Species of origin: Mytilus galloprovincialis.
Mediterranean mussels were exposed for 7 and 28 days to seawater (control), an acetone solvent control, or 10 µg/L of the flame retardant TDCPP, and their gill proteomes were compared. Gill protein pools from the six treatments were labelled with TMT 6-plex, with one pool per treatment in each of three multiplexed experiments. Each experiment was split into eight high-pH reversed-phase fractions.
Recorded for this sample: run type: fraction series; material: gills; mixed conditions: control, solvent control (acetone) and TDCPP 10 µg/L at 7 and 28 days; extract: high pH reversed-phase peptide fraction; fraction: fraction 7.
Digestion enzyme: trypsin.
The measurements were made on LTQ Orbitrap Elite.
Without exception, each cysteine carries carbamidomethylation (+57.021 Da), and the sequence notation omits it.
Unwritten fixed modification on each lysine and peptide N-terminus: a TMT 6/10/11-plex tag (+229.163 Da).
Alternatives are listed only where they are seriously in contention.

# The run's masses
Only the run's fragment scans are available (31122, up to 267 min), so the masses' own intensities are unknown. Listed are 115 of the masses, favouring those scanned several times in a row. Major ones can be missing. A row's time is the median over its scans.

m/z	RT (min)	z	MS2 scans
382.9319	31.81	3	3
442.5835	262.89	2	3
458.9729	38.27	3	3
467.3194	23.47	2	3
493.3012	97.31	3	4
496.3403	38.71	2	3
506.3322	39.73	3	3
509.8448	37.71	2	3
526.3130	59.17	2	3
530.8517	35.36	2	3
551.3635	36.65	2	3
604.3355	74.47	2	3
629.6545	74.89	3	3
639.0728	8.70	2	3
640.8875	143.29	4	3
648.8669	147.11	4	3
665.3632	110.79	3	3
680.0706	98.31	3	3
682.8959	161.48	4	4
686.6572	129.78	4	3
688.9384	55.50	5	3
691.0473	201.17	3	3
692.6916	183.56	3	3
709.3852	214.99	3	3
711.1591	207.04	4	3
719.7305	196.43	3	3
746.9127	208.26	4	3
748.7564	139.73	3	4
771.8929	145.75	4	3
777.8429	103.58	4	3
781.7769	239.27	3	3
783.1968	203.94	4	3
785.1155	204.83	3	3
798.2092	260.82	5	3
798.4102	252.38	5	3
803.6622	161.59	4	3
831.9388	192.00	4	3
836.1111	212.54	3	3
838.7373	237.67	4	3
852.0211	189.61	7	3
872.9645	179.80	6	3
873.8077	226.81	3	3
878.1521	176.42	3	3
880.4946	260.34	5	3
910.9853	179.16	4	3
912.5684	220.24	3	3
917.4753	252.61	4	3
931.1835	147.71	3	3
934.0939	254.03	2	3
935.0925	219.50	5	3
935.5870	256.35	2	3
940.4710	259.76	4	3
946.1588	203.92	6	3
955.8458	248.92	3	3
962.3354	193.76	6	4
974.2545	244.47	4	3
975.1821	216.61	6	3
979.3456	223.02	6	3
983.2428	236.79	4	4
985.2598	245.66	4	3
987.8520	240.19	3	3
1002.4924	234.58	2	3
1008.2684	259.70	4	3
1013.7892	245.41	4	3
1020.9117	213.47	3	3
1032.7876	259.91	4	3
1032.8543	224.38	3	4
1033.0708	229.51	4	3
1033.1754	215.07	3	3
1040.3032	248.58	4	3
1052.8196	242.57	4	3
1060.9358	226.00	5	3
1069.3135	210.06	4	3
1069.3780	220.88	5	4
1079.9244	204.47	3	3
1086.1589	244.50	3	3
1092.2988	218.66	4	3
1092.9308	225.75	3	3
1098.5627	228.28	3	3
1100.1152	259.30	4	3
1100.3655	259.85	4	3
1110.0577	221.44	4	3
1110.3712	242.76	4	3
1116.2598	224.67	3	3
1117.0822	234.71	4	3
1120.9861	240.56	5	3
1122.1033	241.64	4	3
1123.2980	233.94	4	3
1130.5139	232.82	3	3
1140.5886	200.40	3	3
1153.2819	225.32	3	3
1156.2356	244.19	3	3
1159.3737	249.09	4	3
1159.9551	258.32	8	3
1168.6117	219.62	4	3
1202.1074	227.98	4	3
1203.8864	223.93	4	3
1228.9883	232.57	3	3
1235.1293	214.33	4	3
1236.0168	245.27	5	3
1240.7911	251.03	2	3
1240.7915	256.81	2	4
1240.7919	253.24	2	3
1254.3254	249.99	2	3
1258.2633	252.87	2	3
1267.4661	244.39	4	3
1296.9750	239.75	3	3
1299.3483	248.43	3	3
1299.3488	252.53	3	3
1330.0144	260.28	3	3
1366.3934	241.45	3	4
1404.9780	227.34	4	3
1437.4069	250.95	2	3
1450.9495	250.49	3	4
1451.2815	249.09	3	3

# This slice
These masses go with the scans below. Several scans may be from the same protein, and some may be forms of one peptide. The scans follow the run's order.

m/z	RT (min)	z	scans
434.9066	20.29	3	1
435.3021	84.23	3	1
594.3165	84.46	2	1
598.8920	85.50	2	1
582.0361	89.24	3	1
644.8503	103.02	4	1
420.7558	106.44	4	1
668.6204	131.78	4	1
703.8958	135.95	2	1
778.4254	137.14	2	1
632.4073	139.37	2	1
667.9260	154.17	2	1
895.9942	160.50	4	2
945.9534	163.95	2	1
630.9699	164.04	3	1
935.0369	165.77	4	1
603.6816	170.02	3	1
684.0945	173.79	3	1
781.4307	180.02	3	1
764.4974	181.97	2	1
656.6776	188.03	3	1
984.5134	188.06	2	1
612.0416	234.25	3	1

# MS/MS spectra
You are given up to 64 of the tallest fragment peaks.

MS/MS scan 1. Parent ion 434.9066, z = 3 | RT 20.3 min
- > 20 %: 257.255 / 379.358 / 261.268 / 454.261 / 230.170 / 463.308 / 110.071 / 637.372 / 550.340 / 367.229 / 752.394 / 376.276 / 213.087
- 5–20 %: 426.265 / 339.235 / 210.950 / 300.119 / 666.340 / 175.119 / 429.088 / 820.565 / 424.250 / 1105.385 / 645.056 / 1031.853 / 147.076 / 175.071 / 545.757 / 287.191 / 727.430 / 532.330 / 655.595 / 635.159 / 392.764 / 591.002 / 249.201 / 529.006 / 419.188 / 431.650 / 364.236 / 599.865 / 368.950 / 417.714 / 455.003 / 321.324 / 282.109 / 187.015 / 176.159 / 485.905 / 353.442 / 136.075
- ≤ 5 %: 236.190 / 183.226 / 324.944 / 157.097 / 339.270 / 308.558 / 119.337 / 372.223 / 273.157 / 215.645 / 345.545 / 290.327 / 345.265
Annotated peaks: 110.071 [H immonium], 230.170 [intact tag], 282.109 [int SPD-H2O], 300.119 [int SPD], 339.235 [a_1], 367.229 [b_1], 376.276 [y_1], 426.265 [a_2], 454.261 [b_2], 463.308 [y_2], 532.330 [y_3-H2O], 550.340 [y_3], 637.372 [y_4], 666.340 [b_4], 752.394 [y_5]
Peptide call: HSPDSSSK
Match confidence: very strong, 99%
Protein: Uncharacterized protein (MGAL_10B062356, A0A8B6G2G3)

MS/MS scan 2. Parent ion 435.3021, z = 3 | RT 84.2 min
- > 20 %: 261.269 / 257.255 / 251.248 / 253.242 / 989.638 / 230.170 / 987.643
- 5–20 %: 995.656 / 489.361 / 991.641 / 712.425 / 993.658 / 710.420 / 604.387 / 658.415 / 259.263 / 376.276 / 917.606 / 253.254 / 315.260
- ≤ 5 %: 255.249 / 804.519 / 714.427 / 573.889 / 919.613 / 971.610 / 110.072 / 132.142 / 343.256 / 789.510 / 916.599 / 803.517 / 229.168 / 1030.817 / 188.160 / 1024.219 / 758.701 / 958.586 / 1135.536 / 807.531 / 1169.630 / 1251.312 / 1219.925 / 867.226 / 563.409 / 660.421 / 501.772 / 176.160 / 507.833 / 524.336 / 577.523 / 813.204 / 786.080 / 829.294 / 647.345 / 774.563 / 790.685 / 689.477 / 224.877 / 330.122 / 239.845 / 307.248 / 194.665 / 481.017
Annotated peaks: none
Peptide call: none found

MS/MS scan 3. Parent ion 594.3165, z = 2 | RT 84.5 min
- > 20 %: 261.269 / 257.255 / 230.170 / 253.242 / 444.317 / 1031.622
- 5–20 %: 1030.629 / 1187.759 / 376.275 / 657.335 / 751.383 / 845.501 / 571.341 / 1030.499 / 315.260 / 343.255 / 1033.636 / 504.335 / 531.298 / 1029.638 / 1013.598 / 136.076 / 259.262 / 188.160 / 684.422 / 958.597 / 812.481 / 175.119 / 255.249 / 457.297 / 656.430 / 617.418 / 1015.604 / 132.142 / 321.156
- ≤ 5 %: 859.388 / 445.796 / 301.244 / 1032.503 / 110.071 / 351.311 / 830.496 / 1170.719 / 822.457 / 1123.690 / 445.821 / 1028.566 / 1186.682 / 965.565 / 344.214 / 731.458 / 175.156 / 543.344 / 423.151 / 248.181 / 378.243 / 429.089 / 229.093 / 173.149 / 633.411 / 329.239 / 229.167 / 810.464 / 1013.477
Annotated peaks: 136.076 [Y immonium], 175.119 [y_1], 230.170 [intact tag], 301.244 [a_1], 321.156 [y_2-NH3], 329.239 [b_1], 531.298 [b_3], 657.335 [y_5], 751.383 [b_5], 859.388 [y_7]
Peptide call: VSDYGVYR
Match confidence: strong, 90%
Protein: L-dopachrome isomerase (MGAL_10B021537, A0A8B6DNR8)

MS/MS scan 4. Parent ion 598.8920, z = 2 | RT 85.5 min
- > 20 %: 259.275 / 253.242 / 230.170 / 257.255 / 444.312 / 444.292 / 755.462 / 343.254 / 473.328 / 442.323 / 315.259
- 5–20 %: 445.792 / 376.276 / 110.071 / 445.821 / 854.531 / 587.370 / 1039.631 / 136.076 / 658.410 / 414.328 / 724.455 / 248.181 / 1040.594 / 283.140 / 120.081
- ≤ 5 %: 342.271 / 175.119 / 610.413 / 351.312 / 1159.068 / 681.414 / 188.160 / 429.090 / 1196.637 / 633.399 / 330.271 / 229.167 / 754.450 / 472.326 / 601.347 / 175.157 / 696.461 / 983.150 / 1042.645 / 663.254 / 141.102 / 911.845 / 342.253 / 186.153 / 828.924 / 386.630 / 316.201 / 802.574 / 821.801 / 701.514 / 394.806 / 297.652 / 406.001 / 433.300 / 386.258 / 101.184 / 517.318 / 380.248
Annotated peaks: 230.170 [intact tag], 283.140 [int PAN], 315.259 [a_1], 343.254 [b_1], 376.276 [y_1], 414.328 [a_2], 442.323 [b_2], 473.328 [y_2], 587.370 [y_3], 610.413 [b_4], 658.410 [y_4], 696.461 [a_5], 724.455 [b_5], 755.462 [y_5], 854.531 [y_6]
Peptide call: IVPANPK
Match confidence: very strong, 99%
Protein: B box-type domain-containing protein (MGAL_10B073039, A0A8B6E6Y8)

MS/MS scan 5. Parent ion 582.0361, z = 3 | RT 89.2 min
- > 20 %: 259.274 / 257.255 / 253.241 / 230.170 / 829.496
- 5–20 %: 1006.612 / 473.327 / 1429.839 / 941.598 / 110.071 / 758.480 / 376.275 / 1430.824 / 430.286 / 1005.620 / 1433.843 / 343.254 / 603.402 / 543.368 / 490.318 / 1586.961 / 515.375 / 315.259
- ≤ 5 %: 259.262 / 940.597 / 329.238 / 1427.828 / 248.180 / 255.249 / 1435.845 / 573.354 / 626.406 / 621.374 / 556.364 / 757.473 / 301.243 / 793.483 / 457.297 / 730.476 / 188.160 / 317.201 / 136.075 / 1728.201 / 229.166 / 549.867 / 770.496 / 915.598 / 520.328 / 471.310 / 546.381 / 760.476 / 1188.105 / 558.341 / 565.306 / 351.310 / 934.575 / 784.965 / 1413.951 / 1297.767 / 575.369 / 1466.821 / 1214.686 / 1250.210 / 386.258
Annotated peaks: 230.170 [intact tag], 315.259 [a_1], 343.254 [b_1], 376.275 [y_1], 457.297 [b_2], 490.318 [y_2], 558.341 [b_3], 603.402 [y_3], 829.496 [y_5], 915.598 [b_4]
Peptide call: LNTKPELNK
Match confidence: strong, 90%
Protein: Vacuolar protein sorting-associated protein 13A/C (MGAL_10B070249, A0A8B6GML2)

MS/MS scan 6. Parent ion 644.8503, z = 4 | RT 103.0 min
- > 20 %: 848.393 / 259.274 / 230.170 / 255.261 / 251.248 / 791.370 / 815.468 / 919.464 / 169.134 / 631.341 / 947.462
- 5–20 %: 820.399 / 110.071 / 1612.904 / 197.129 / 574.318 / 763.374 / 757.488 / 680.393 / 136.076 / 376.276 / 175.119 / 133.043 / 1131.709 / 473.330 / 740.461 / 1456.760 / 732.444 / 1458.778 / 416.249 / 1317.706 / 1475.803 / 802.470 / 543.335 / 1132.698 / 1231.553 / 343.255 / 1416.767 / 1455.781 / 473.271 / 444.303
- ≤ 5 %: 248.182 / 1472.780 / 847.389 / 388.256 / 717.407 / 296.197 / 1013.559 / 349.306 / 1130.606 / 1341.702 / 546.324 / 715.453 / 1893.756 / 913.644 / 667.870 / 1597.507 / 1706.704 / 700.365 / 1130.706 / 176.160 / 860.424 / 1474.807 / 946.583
Annotated peaks: 133.043 [C(cam) immonium], 136.076 [Y immonium], 175.119 [y_1], 230.170 [intact tag], 296.197 [int VPV], 388.256 [a_1], 416.249 [b_1], 473.271 [b_2], 546.324 [a_3], 574.318 [b_3], 631.341 [b_4], 667.870 [y_8(2+)], 717.407 [y_9(2+)], 740.461 [y_4-NH3], 757.488 [y_4], 763.374 [a_5], 791.370 [b_5], 815.468 [y_11(2+)], 820.399 [a_6], 848.393 [b_6], 919.464 [a_7], 947.462 [b_7], 1317.706 [y_8-NH3], 1612.904 [y_11-NH3]
Peptide call: WGTGCGVPVVYEERPQKR
Match confidence: very strong, 99%
Protein: Uncharacterized protein (MGAL_10B047110, A0A8B6GI71)

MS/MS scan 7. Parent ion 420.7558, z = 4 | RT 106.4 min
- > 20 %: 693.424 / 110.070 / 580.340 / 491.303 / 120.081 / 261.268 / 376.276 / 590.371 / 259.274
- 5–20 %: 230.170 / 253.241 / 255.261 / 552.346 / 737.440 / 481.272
Annotated peaks: 110.070 [H immonium], 120.081 [F immonium], 230.170 [intact tag], 376.276 [y_1], 481.272 [b_3], 491.303 [y_2], 552.346 [a_4], 580.340 [b_4], 590.371 [y_3], 693.424 [b_5], 737.440 [y_4]
Peptide call: HGGVLHLFVDK
Match confidence: very strong, 99%
Protein: RNA-binding protein 39 (MGAL_10B015729, A0A8B6GHX5)

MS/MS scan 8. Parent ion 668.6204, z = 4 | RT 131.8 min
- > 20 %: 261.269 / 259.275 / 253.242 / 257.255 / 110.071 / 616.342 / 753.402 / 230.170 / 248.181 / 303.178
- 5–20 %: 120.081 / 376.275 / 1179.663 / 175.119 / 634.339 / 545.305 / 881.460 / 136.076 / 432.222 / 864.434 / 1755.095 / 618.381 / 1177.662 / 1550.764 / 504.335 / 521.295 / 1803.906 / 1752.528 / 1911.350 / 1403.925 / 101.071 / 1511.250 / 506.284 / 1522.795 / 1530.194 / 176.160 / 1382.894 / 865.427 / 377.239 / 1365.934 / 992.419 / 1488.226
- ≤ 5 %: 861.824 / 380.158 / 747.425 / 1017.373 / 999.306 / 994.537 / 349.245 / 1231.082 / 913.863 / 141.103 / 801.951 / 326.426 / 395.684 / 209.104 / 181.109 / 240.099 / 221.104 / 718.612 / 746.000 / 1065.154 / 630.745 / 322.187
Annotated peaks: 101.071 [Q immonium], 110.071 [H immonium], 120.081 [F immonium], 175.119 [y_1], 230.170 [intact tag], 303.178 [y_2], 322.187 [int HAI], 349.245 [a_1], 377.239 [b_1], 432.222 [y_3], 506.284 [b_2], 545.305 [y_4], 616.342 [y_5], 634.339 [b_3], 747.425 [b_4], 753.402 [y_6], 801.951 [b_10-H2O(2+)], 864.434 [y_7-NH3], 881.460 [y_7], 994.537 [y_8], 1550.764 [y_14-NH3]
Peptide call: FEQIKEQSATGLQHAIEQR
Match confidence: very strong, 99%
Protein: Vacuolar protein sorting-associated protein 13A/C (MGAL_10B070249, A0A8B6GML2)

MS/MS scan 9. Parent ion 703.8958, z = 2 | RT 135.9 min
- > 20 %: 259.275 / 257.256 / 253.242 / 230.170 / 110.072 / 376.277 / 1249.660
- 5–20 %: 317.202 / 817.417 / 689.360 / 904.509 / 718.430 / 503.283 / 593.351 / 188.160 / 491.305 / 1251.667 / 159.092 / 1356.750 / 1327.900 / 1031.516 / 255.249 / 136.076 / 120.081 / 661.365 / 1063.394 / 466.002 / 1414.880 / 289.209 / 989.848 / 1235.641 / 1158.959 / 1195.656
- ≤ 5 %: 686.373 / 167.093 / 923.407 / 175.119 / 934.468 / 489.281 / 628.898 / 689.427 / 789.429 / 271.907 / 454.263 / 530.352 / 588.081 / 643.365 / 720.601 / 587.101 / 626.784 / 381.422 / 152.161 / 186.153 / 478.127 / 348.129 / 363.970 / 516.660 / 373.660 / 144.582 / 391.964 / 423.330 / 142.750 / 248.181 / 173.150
Annotated peaks: 159.092 [W immonium], 230.170 [intact tag], 289.209 [a_1], 317.202 [b_1], 376.277 [y_1], 491.305 [y_2], 503.283 [b_2], 661.365 [a_3], 689.360 [b_3], 718.430 [y_4], 789.429 [a_4], 817.417 [b_4], 904.509 [y_5], 1031.516 [b_6]
Peptide call: SWWQVDK
Match confidence: very strong, 98%
Protein: Uncharacterized protein (MGAL_10B001926, A0A8B6BMU8)

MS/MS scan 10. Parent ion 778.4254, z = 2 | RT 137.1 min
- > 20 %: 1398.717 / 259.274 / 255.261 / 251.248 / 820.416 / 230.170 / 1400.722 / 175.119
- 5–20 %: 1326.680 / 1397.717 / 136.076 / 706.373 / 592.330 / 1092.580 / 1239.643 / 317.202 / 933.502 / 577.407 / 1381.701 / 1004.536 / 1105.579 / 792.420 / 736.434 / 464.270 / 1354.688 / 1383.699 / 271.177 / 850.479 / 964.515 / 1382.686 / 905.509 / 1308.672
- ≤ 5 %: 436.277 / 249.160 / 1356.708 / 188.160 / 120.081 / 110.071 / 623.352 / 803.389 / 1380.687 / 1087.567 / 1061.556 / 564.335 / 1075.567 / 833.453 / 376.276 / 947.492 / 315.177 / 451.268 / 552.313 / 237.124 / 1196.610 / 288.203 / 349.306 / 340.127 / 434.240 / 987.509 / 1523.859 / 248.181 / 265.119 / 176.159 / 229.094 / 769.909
Annotated peaks: 120.081 [F immonium], 136.076 [Y immonium], 175.119 [y_1], 230.170 [intact tag], 271.177 [y_2-NH3], 288.203 [y_2], 317.202 [b_1], 434.240 [y_3-NH3], 436.277 [a_2], 451.268 [y_3], 464.270 [b_2], 552.313 [y_4], 564.335 [a_3], 592.330 [b_3], 623.352 [y_5], 706.373 [b_4], 736.434 [y_6], 769.909 [precursor-NH3(2+)], 792.420 [a_5], 803.389 [b_5-NH3], 820.416 [b_5], 833.453 [y_7-NH3], 850.479 [y_7], 905.509 [a_6], 933.502 [b_6], 947.492 [y_8-NH3], 964.515 [y_8], 987.509 [b_7-NH3], 1004.536 [b_7], 1087.567 [b_8-H2O], 1092.580 [y_9], 1105.579 [b_8], 1239.643 [y_10]
Peptide call: SFQNNLATYLR
Match confidence: very strong, 99%
Protein: 6-phosphofructokinase (MGAL_10B043406, A0A8B6H991)

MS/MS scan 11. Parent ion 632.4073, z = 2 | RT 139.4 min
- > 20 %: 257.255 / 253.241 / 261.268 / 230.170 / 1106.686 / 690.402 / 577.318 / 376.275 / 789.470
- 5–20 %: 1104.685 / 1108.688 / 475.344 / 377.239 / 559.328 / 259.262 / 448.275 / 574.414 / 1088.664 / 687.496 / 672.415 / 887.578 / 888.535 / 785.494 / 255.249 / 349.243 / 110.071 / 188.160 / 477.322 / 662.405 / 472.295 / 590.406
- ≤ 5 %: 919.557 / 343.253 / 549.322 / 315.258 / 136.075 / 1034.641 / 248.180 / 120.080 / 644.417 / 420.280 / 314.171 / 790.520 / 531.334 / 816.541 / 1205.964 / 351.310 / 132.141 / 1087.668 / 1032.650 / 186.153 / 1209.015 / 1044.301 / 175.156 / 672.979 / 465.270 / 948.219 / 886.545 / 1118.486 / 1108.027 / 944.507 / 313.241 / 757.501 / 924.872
Annotated peaks: 120.080 [F immonium], 230.170 [intact tag], 314.171 [int AEL], 349.243 [a_1], 376.275 [y_1], 377.239 [b_1], 420.280 [a_2], 448.275 [b_2], 475.344 [y_2], 549.322 [a_3], 574.414 [y_3], 577.318 [b_3], 662.405 [a_4], 687.496 [y_4], 690.402 [b_4], 789.470 [b_5], 816.541 [y_5], 887.578 [y_6], 888.535 [b_6]
Peptide call: FAELVVK
Match confidence: very strong, 99%
Protein: Formyltetrahydrofolate dehydrogenase (MGAL_10B056809, A0A8B6EE15)

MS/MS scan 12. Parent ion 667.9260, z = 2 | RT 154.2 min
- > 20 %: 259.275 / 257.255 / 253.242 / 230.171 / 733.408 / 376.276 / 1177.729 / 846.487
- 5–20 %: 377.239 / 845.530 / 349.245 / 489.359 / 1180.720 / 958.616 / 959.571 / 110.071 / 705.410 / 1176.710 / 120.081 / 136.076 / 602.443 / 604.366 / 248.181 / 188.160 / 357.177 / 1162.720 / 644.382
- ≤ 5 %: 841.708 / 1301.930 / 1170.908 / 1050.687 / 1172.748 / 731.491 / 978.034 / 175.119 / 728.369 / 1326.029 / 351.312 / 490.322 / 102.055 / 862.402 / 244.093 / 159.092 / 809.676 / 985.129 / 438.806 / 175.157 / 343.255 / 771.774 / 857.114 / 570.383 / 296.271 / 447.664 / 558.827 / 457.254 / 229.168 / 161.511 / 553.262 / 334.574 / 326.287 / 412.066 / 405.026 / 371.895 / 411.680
Annotated peaks: 102.055 [E immonium], 120.081 [F immonium], 230.171 [intact tag], 349.245 [a_1], 357.177 [int LNE], 376.276 [y_1], 377.239 [b_1], 489.359 [y_2], 490.322 [b_2], 602.443 [y_3], 604.366 [b_3], 705.410 [a_4], 731.491 [y_4], 733.408 [b_4], 845.530 [y_5], 846.487 [b_5], 958.616 [y_6], 959.571 [b_6]
Peptide call: FLNEIIK
Match confidence: moderate, 75%
Other possibilities: FLNEILK, very weak, 20%
Protein: ADP-ribosylation factor-binding protein GGA (MGAL_10B002158, A0A8B6GKH9)

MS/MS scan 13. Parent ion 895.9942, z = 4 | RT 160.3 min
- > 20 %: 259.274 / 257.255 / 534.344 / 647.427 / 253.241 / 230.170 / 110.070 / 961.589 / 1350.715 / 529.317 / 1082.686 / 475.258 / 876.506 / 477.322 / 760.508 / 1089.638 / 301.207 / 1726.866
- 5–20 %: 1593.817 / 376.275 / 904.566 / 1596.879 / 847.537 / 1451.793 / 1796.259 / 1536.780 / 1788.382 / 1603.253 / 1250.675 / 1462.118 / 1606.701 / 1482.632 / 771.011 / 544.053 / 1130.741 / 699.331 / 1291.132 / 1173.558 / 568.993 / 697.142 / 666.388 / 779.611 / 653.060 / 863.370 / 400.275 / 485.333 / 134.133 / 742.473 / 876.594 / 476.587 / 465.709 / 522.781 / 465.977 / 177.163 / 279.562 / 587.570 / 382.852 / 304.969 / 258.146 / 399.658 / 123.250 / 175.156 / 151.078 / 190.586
Annotated peaks: 110.070 [H immonium], 230.170 [intact tag], 258.146 [int GSL], 301.207 [b_1], 376.275 [y_1], 400.275 [b_2], 477.322 [y_2], 529.317 [b_3], 534.344 [y_3], 647.427 [y_4], 760.508 [y_5], 847.537 [y_6], 876.506 [b_12(2+)], 904.566 [y_7], 961.589 [y_8], 1082.686 [b_6], 1089.638 [y_9], 1350.715 [y_11], 1536.780 [y_12], 1593.817 [y_13]
Peptide call: AVEPVKPIGWTDVHGWTCQGGSLLGTK
Match confidence: very strong, 99%
Protein: 6-phosphofructokinase (MGAL_10B043406, A0A8B6H991)

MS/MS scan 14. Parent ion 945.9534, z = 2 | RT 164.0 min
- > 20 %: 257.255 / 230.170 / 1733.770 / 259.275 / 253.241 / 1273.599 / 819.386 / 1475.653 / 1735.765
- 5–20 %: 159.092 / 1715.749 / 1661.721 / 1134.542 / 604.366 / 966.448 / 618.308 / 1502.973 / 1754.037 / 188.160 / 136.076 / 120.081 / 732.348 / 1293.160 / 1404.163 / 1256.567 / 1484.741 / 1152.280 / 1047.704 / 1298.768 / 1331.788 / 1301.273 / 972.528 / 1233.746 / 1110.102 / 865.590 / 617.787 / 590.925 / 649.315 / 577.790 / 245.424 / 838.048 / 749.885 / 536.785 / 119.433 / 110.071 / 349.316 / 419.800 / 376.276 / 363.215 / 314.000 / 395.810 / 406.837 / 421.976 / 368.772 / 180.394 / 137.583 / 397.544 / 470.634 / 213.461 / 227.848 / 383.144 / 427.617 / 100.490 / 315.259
Annotated peaks: 120.081 [F immonium], 136.076 [Y immonium], 159.092 [W immonium], 230.170 [intact tag], 618.308 [b_3], 732.348 [b_4], 819.386 [b_5], 966.448 [b_6], 1134.542 [b_8-H2O], 1256.567 [y_10-NH3], 1273.599 [y_10], 1475.653 [y_12]
Peptide call: WSDNSFVSYTNWR
Match confidence: strong, 90%
Protein: C-type lectin domain-containing protein (MGAL_10B003703, A0A8B6CQV4)

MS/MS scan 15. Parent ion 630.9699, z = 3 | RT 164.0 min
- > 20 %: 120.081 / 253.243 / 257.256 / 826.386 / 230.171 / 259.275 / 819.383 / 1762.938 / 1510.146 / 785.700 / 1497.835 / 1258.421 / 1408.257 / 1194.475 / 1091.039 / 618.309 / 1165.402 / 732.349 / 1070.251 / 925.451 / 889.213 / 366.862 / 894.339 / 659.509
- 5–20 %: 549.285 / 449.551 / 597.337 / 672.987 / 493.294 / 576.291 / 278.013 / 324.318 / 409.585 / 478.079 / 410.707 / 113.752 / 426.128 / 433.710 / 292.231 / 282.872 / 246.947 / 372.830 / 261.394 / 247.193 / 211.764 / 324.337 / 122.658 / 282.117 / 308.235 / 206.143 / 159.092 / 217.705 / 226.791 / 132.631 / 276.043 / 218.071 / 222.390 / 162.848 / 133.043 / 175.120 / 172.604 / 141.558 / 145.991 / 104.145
Same neutral mass as scan 14, at another charge and at about the same time. Shared peaks include that scan's b_3, b_4 and b_5.
Annotated peaks: 120.081 [F immonium], 159.092 [W immonium], 175.120 [y_1], 230.171 [intact tag], 576.291 [y_4], 618.309 [b_3], 732.349 [b_4], 819.383 [b_5], 826.386 [y_6], 925.451 [y_7]
Peptide call: WSDNSFVSYTNWR
Match confidence: very strong, 99%
Protein: C-type lectin domain-containing protein (MGAL_10B003703, A0A8B6CQV4)

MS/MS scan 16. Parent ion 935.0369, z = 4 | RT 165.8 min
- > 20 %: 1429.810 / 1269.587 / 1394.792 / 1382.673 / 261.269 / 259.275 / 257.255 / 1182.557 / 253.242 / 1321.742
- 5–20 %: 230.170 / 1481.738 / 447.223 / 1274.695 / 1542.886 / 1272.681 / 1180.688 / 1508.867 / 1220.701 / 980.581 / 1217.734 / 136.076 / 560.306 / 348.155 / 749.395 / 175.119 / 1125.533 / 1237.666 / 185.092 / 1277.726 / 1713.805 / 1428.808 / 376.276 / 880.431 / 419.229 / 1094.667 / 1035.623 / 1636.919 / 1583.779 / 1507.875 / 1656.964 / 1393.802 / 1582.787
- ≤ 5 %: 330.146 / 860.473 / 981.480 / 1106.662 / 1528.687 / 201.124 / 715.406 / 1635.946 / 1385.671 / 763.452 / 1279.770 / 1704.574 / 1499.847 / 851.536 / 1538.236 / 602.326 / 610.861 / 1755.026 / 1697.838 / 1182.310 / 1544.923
Annotated peaks: 136.076 [Y immonium], 230.170 [intact tag], 330.146 [int PSY-H2O], 348.155 [int PSY], 376.276 [y_1], 447.223 [int PSYV], 560.306 [int PSYVI], 715.406 [y_8(2+)], 851.536 [b_3], 860.473 [y_5], 980.581 [b_4], 1180.688 [b_6], 1217.734 [y_6], 1279.770 [b_7], 1394.792 [b_8], 1429.810 [y_8], 1507.875 [b_9], 1542.886 [y_9], 1635.946 [b_10], 1755.026 [y_11]
Peptide call: KYTEISVDLQPSYVIIPDKGYYTK
Match confidence: very strong, 99%
Protein: Vacuolar protein sorting-associated protein 13A/C (MGAL_10B070249, A0A8B6GML2)

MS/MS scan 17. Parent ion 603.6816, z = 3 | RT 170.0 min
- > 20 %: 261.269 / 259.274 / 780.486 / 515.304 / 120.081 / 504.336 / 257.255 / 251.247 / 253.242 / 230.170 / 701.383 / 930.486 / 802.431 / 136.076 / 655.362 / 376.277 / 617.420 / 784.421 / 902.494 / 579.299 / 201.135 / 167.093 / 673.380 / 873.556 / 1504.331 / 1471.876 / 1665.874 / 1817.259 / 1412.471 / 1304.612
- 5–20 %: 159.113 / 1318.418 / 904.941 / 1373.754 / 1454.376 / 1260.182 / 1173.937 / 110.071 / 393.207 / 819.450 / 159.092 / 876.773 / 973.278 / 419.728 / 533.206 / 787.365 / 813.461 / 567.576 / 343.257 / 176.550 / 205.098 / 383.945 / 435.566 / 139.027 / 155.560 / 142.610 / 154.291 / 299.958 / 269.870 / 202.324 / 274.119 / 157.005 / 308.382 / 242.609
Annotated peaks: 136.076 [Y immonium], 159.092 [W immonium], 230.170 [intact tag], 376.277 [y_1], 504.336 [y_2], 515.304 [b_3], 617.420 [y_3], 701.383 [b_4], 780.486 [y_4], 784.421 [b_5-H2O], 802.431 [b_5], 902.494 [a_6], 930.486 [b_6]
Peptide call: GIDWTQVYLQK
Match confidence: very strong, 99%
Protein: G protein-coupled receptor kinase (MGAL_10B032555, A0A8B6DV23)

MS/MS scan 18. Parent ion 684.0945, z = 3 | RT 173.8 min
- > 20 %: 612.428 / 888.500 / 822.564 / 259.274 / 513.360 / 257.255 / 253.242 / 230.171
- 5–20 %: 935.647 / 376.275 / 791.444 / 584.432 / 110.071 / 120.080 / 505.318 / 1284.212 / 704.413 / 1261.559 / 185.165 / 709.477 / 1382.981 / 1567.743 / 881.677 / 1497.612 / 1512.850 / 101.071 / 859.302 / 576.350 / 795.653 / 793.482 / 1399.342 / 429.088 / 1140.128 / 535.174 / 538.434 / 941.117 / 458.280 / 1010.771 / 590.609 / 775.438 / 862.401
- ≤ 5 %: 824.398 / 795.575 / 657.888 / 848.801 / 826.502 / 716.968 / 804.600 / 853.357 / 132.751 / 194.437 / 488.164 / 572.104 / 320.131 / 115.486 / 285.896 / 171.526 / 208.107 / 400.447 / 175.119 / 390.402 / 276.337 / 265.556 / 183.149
Annotated peaks: 101.071 [Q immonium], 230.171 [intact tag], 376.275 [y_1], 505.318 [y_2], 513.360 [b_3], 576.350 [y_3], 584.432 [a_4], 612.428 [b_4], 704.413 [y_4], 709.477 [b_5], 791.444 [y_5], 822.564 [b_6], 888.500 [y_6], 935.647 [b_7]
Peptide call: LLGVPIIVQPSQAEK
Match confidence: very strong, 99%
Protein: RNA-binding protein 39 (MGAL_10B015729, A0A8B6GHX5)

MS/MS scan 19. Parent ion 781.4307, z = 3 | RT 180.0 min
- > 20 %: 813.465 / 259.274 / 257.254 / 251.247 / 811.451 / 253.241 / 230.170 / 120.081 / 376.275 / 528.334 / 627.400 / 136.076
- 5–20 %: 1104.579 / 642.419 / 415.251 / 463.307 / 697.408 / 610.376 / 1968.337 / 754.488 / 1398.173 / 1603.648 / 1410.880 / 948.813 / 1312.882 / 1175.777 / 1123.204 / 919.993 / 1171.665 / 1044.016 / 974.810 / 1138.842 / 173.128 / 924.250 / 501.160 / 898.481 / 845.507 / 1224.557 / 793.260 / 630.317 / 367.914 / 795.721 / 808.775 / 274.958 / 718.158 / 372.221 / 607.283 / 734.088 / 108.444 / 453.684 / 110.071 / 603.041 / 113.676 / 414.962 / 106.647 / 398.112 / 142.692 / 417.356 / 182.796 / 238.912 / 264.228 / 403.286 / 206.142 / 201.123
Annotated peaks: 120.081 [F immonium], 230.170 [intact tag], 376.275 [y_1], 415.251 [b_2], 463.307 [y_2], 528.334 [b_3], 610.376 [y_3], 627.400 [b_4], 697.408 [y_4], 811.451 [y_5], 813.465 [b_6], 1104.579 [b_9]
Peptide call: NALVADFGSLSVQNSFSK
Match confidence: very strong, 99%
Protein: Vacuolar protein sorting-associated protein 13A/C (MGAL_10B070249, A0A8B6GML2)

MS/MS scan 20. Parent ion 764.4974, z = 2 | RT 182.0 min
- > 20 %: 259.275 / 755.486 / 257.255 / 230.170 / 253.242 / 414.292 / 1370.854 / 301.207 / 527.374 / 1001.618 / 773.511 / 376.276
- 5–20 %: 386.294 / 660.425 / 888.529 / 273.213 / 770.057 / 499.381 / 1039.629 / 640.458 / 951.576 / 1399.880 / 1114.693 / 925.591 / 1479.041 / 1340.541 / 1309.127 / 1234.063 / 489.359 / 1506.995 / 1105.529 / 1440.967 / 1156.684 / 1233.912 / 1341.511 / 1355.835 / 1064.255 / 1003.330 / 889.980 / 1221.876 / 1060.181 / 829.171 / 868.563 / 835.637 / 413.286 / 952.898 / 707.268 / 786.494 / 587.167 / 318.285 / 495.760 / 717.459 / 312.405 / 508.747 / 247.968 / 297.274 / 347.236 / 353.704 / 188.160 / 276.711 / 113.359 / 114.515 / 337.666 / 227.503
Annotated peaks: 230.170 [intact tag], 273.213 [a_1], 301.207 [b_1], 376.276 [y_1], 386.294 [a_2], 414.292 [b_2], 489.359 [y_2], 499.381 [a_3], 527.374 [b_3], 640.458 [b_4], 660.425 [y_4], 755.486 [b_5], 773.511 [y_5], 868.563 [b_6], 888.529 [y_6], 925.591 [b_7], 1001.618 [y_7], 1039.629 [b_8], 1114.693 [y_8]
Peptide call: ALILDLGNLK
Match confidence: very strong, 99%
Protein: Vacuolar protein sorting-associated protein 13A/C (MGAL_10B070249, A0A8B6GML2)

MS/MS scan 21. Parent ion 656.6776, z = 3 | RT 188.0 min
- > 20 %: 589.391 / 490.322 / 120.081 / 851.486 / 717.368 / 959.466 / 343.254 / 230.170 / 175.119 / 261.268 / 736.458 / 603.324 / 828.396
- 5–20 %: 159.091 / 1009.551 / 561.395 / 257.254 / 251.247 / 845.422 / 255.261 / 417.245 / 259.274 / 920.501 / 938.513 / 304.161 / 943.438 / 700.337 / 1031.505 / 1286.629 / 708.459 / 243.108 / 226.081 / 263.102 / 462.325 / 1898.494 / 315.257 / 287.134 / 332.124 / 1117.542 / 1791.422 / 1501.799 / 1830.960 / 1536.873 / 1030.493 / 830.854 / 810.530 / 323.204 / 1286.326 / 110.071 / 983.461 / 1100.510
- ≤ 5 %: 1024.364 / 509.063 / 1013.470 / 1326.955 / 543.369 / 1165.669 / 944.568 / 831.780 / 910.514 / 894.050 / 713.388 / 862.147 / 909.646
Annotated peaks: 120.081 [F immonium], 159.091 [W immonium], 175.119 [y_1], 230.170 [intact tag], 243.108 [int NQ], 263.102 [int FD], 287.134 [y_2-NH3], 304.161 [y_2], 315.257 [a_1], 343.254 [b_1], 417.245 [y_3], 462.325 [a_2], 490.322 [b_2], 561.395 [a_3], 589.391 [b_3], 603.324 [y_4], 700.337 [y_5-NH3], 708.459 [a_4], 717.368 [y_5], 736.458 [b_4], 828.396 [y_6-NH3], 845.422 [y_6], 851.486 [b_5], 920.501 [b_6-H2O], 938.513 [b_6], 959.466 [y_7], 1009.551 [b_7], 1013.470 [y_8-NH3], 1100.510 [y_9-NH3], 1117.542 [y_9]
Peptide call: LFVFDSANQNWIER
Match confidence: very strong, 99%
Protein: Ran-binding protein 3 (MGAL_10B011281, A0A8B6GXA0)

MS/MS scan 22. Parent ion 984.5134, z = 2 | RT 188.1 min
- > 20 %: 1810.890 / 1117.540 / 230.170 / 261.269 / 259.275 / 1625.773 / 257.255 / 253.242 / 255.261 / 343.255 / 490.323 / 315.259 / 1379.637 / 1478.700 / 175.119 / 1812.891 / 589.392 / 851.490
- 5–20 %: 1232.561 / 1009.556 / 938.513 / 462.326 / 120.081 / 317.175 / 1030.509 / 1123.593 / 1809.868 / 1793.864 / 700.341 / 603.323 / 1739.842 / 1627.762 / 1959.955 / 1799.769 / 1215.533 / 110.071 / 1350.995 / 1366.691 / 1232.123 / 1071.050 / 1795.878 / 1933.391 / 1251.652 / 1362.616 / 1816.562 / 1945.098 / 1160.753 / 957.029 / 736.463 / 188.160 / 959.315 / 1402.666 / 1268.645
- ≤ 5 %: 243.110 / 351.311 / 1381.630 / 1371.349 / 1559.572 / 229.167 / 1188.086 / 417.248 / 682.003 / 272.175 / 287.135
Same neutral mass as scan 21, at another charge and at about the same time. Recurring here: that scan's b_4, b_5, b_6, b_7, y_1, y_3, y_4 and y_9.
Annotated peaks: 120.081 [F immonium], 175.119 [y_1], 230.170 [intact tag], 243.110 [int NQ], 287.135 [y_2-NH3], 315.259 [a_1], 343.255 [b_1], 417.248 [y_3], 462.326 [a_2], 490.323 [b_2], 589.392 [b_3], 603.323 [y_4], 700.341 [y_5-NH3], 736.463 [b_4], 851.490 [b_5], 938.513 [b_6], 1009.556 [b_7], 1030.509 [y_8], 1117.540 [y_9], 1123.593 [b_8], 1215.533 [y_10-NH3], 1232.561 [y_10], 1251.652 [b_9], 1362.616 [y_11-NH3], 1379.637 [y_11], 1478.700 [y_12], 1625.773 [y_13]
Peptide call: LFVFDSANQNWIER
Match confidence: very strong, 99%
Protein: Ran-binding protein 3 (MGAL_10B011281, A0A8B6GXA0)

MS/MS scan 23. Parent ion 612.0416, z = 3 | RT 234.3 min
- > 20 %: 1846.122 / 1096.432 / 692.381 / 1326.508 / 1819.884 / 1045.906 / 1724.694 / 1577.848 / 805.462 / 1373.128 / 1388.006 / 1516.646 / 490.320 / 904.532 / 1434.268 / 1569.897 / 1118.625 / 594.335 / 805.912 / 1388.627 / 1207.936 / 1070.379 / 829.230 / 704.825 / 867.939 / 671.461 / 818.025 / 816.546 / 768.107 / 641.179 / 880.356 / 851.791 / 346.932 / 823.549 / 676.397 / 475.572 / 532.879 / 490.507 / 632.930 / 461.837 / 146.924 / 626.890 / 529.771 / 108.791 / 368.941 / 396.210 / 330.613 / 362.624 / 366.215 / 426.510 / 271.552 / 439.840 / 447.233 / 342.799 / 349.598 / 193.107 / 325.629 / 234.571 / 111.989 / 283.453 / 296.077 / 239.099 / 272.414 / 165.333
Annotated peaks: 490.320 [y_2], 692.381 [b_4], 805.462 [b_5], 904.532 [b_6], 1118.625 [b_8]
Peptide call: VFESLVVDLINK
Match confidence: strong, 90%
Protein: Vacuolar protein sorting-associated protein 13A/C (MGAL_10B070249, A0A8B6GML2)

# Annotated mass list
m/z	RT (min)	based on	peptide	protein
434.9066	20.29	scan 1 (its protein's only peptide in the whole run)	HSPDSSSK	Uncharacterized protein (A0A8B6G2G3) (rests on one peptide)
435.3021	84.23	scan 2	no label	-
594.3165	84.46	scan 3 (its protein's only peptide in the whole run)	VSDYGVYR	L-dopachrome isomerase (A0A8B6DNR8) (rests on one peptide)
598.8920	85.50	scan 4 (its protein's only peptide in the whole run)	IVPANPK	B box-type domain-containing protein (A0A8B6E6Y8) (rests on one peptide)
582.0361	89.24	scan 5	LNTKPELNK	Vacuolar protein sorting-associated protein 13A/C (A0A8B6GML2)
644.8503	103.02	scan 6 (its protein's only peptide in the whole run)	WGTGCGVPVVYEERPQKR	Uncharacterized protein (A0A8B6GI71) (rests on one peptide)
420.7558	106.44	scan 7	HGGVLHLFVDK	RNA-binding protein 39 (A0A8B6GHX5)
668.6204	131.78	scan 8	FEQIKEQSATGLQHAIEQR	Vacuolar protein sorting-associated protein 13A/C (A0A8B6GML2)
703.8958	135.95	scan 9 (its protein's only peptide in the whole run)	SWWQVDK	Uncharacterized protein (A0A8B6BMU8) (rests on one peptide)
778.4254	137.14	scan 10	SFQNNLATYLR	6-phosphofructokinase (A0A8B6H991)
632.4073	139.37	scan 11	FAELVVK	Formyltetrahydrofolate dehydrogenase (A0A8B6EE15)
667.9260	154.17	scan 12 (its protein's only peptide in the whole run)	FLNEIIK (I or L uncertain)	ADP-ribosylation factor-binding protein GGA (A0A8B6GKH9) (rests on one peptide)
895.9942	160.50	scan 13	AVEPVKPIGWTDVHGWTCQGGSLLGTK	6-phosphofructokinase (A0A8B6H991)
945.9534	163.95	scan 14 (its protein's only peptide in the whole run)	WSDNSFVSYTNWR	C-type lectin domain-containing protein (A0A8B6CQV4) (rests on one peptide)
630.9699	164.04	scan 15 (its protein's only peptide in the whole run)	WSDNSFVSYTNWR	C-type lectin domain-containing protein (A0A8B6CQV4) (rests on one peptide)
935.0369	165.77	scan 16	KYTEISVDLQPSYVIIPDKGYYTK	Vacuolar protein sorting-associated protein 13A/C (A0A8B6GML2)
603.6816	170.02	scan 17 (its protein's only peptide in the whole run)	GIDWTQVYLQK	G protein-coupled receptor kinase (A0A8B6DV23) (rests on one peptide)
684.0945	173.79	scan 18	LLGVPIIVQPSQAEK	RNA-binding protein 39 (A0A8B6GHX5)
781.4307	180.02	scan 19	NALVADFGSLSVQNSFSK	Vacuolar protein sorting-associated protein 13A/C (A0A8B6GML2)
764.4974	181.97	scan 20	ALILDLGNLK	Vacuolar protein sorting-associated protein 13A/C (A0A8B6GML2)
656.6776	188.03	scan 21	LFVFDSANQNWIER	Ran-binding protein 3 (A0A8B6GXA0)
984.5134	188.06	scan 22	LFVFDSANQNWIER	Ran-binding protein 3 (A0A8B6GXA0)
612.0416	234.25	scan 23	VFESLVVDLINK	Vacuolar protein sorting-associated protein 13A/C (A0A8B6GML2)

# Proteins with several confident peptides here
- Scans 5, 8, 16, 19, 20 and 23: 6 peptides of Vacuolar protein sorting-associated protein 13A/C (MGAL_10B070249, A0A8B6GML2). These scans cover residues 2-13, 263-271, 621-663, 667-676 and 1233-1250 of its 2456 residues.
- Scans 7 and 18: 2 peptides of RNA-binding protein 39 (MGAL_10B015729, A0A8B6GHX5). These scans cover residues 217-231 and 459-469 of its 553 residues.
- Scans 10 and 13: 2 peptides of 6-phosphofructokinase (MGAL_10B043406, A0A8B6H991). These scans cover residues 62-72 and 144-170 of its 436 residues.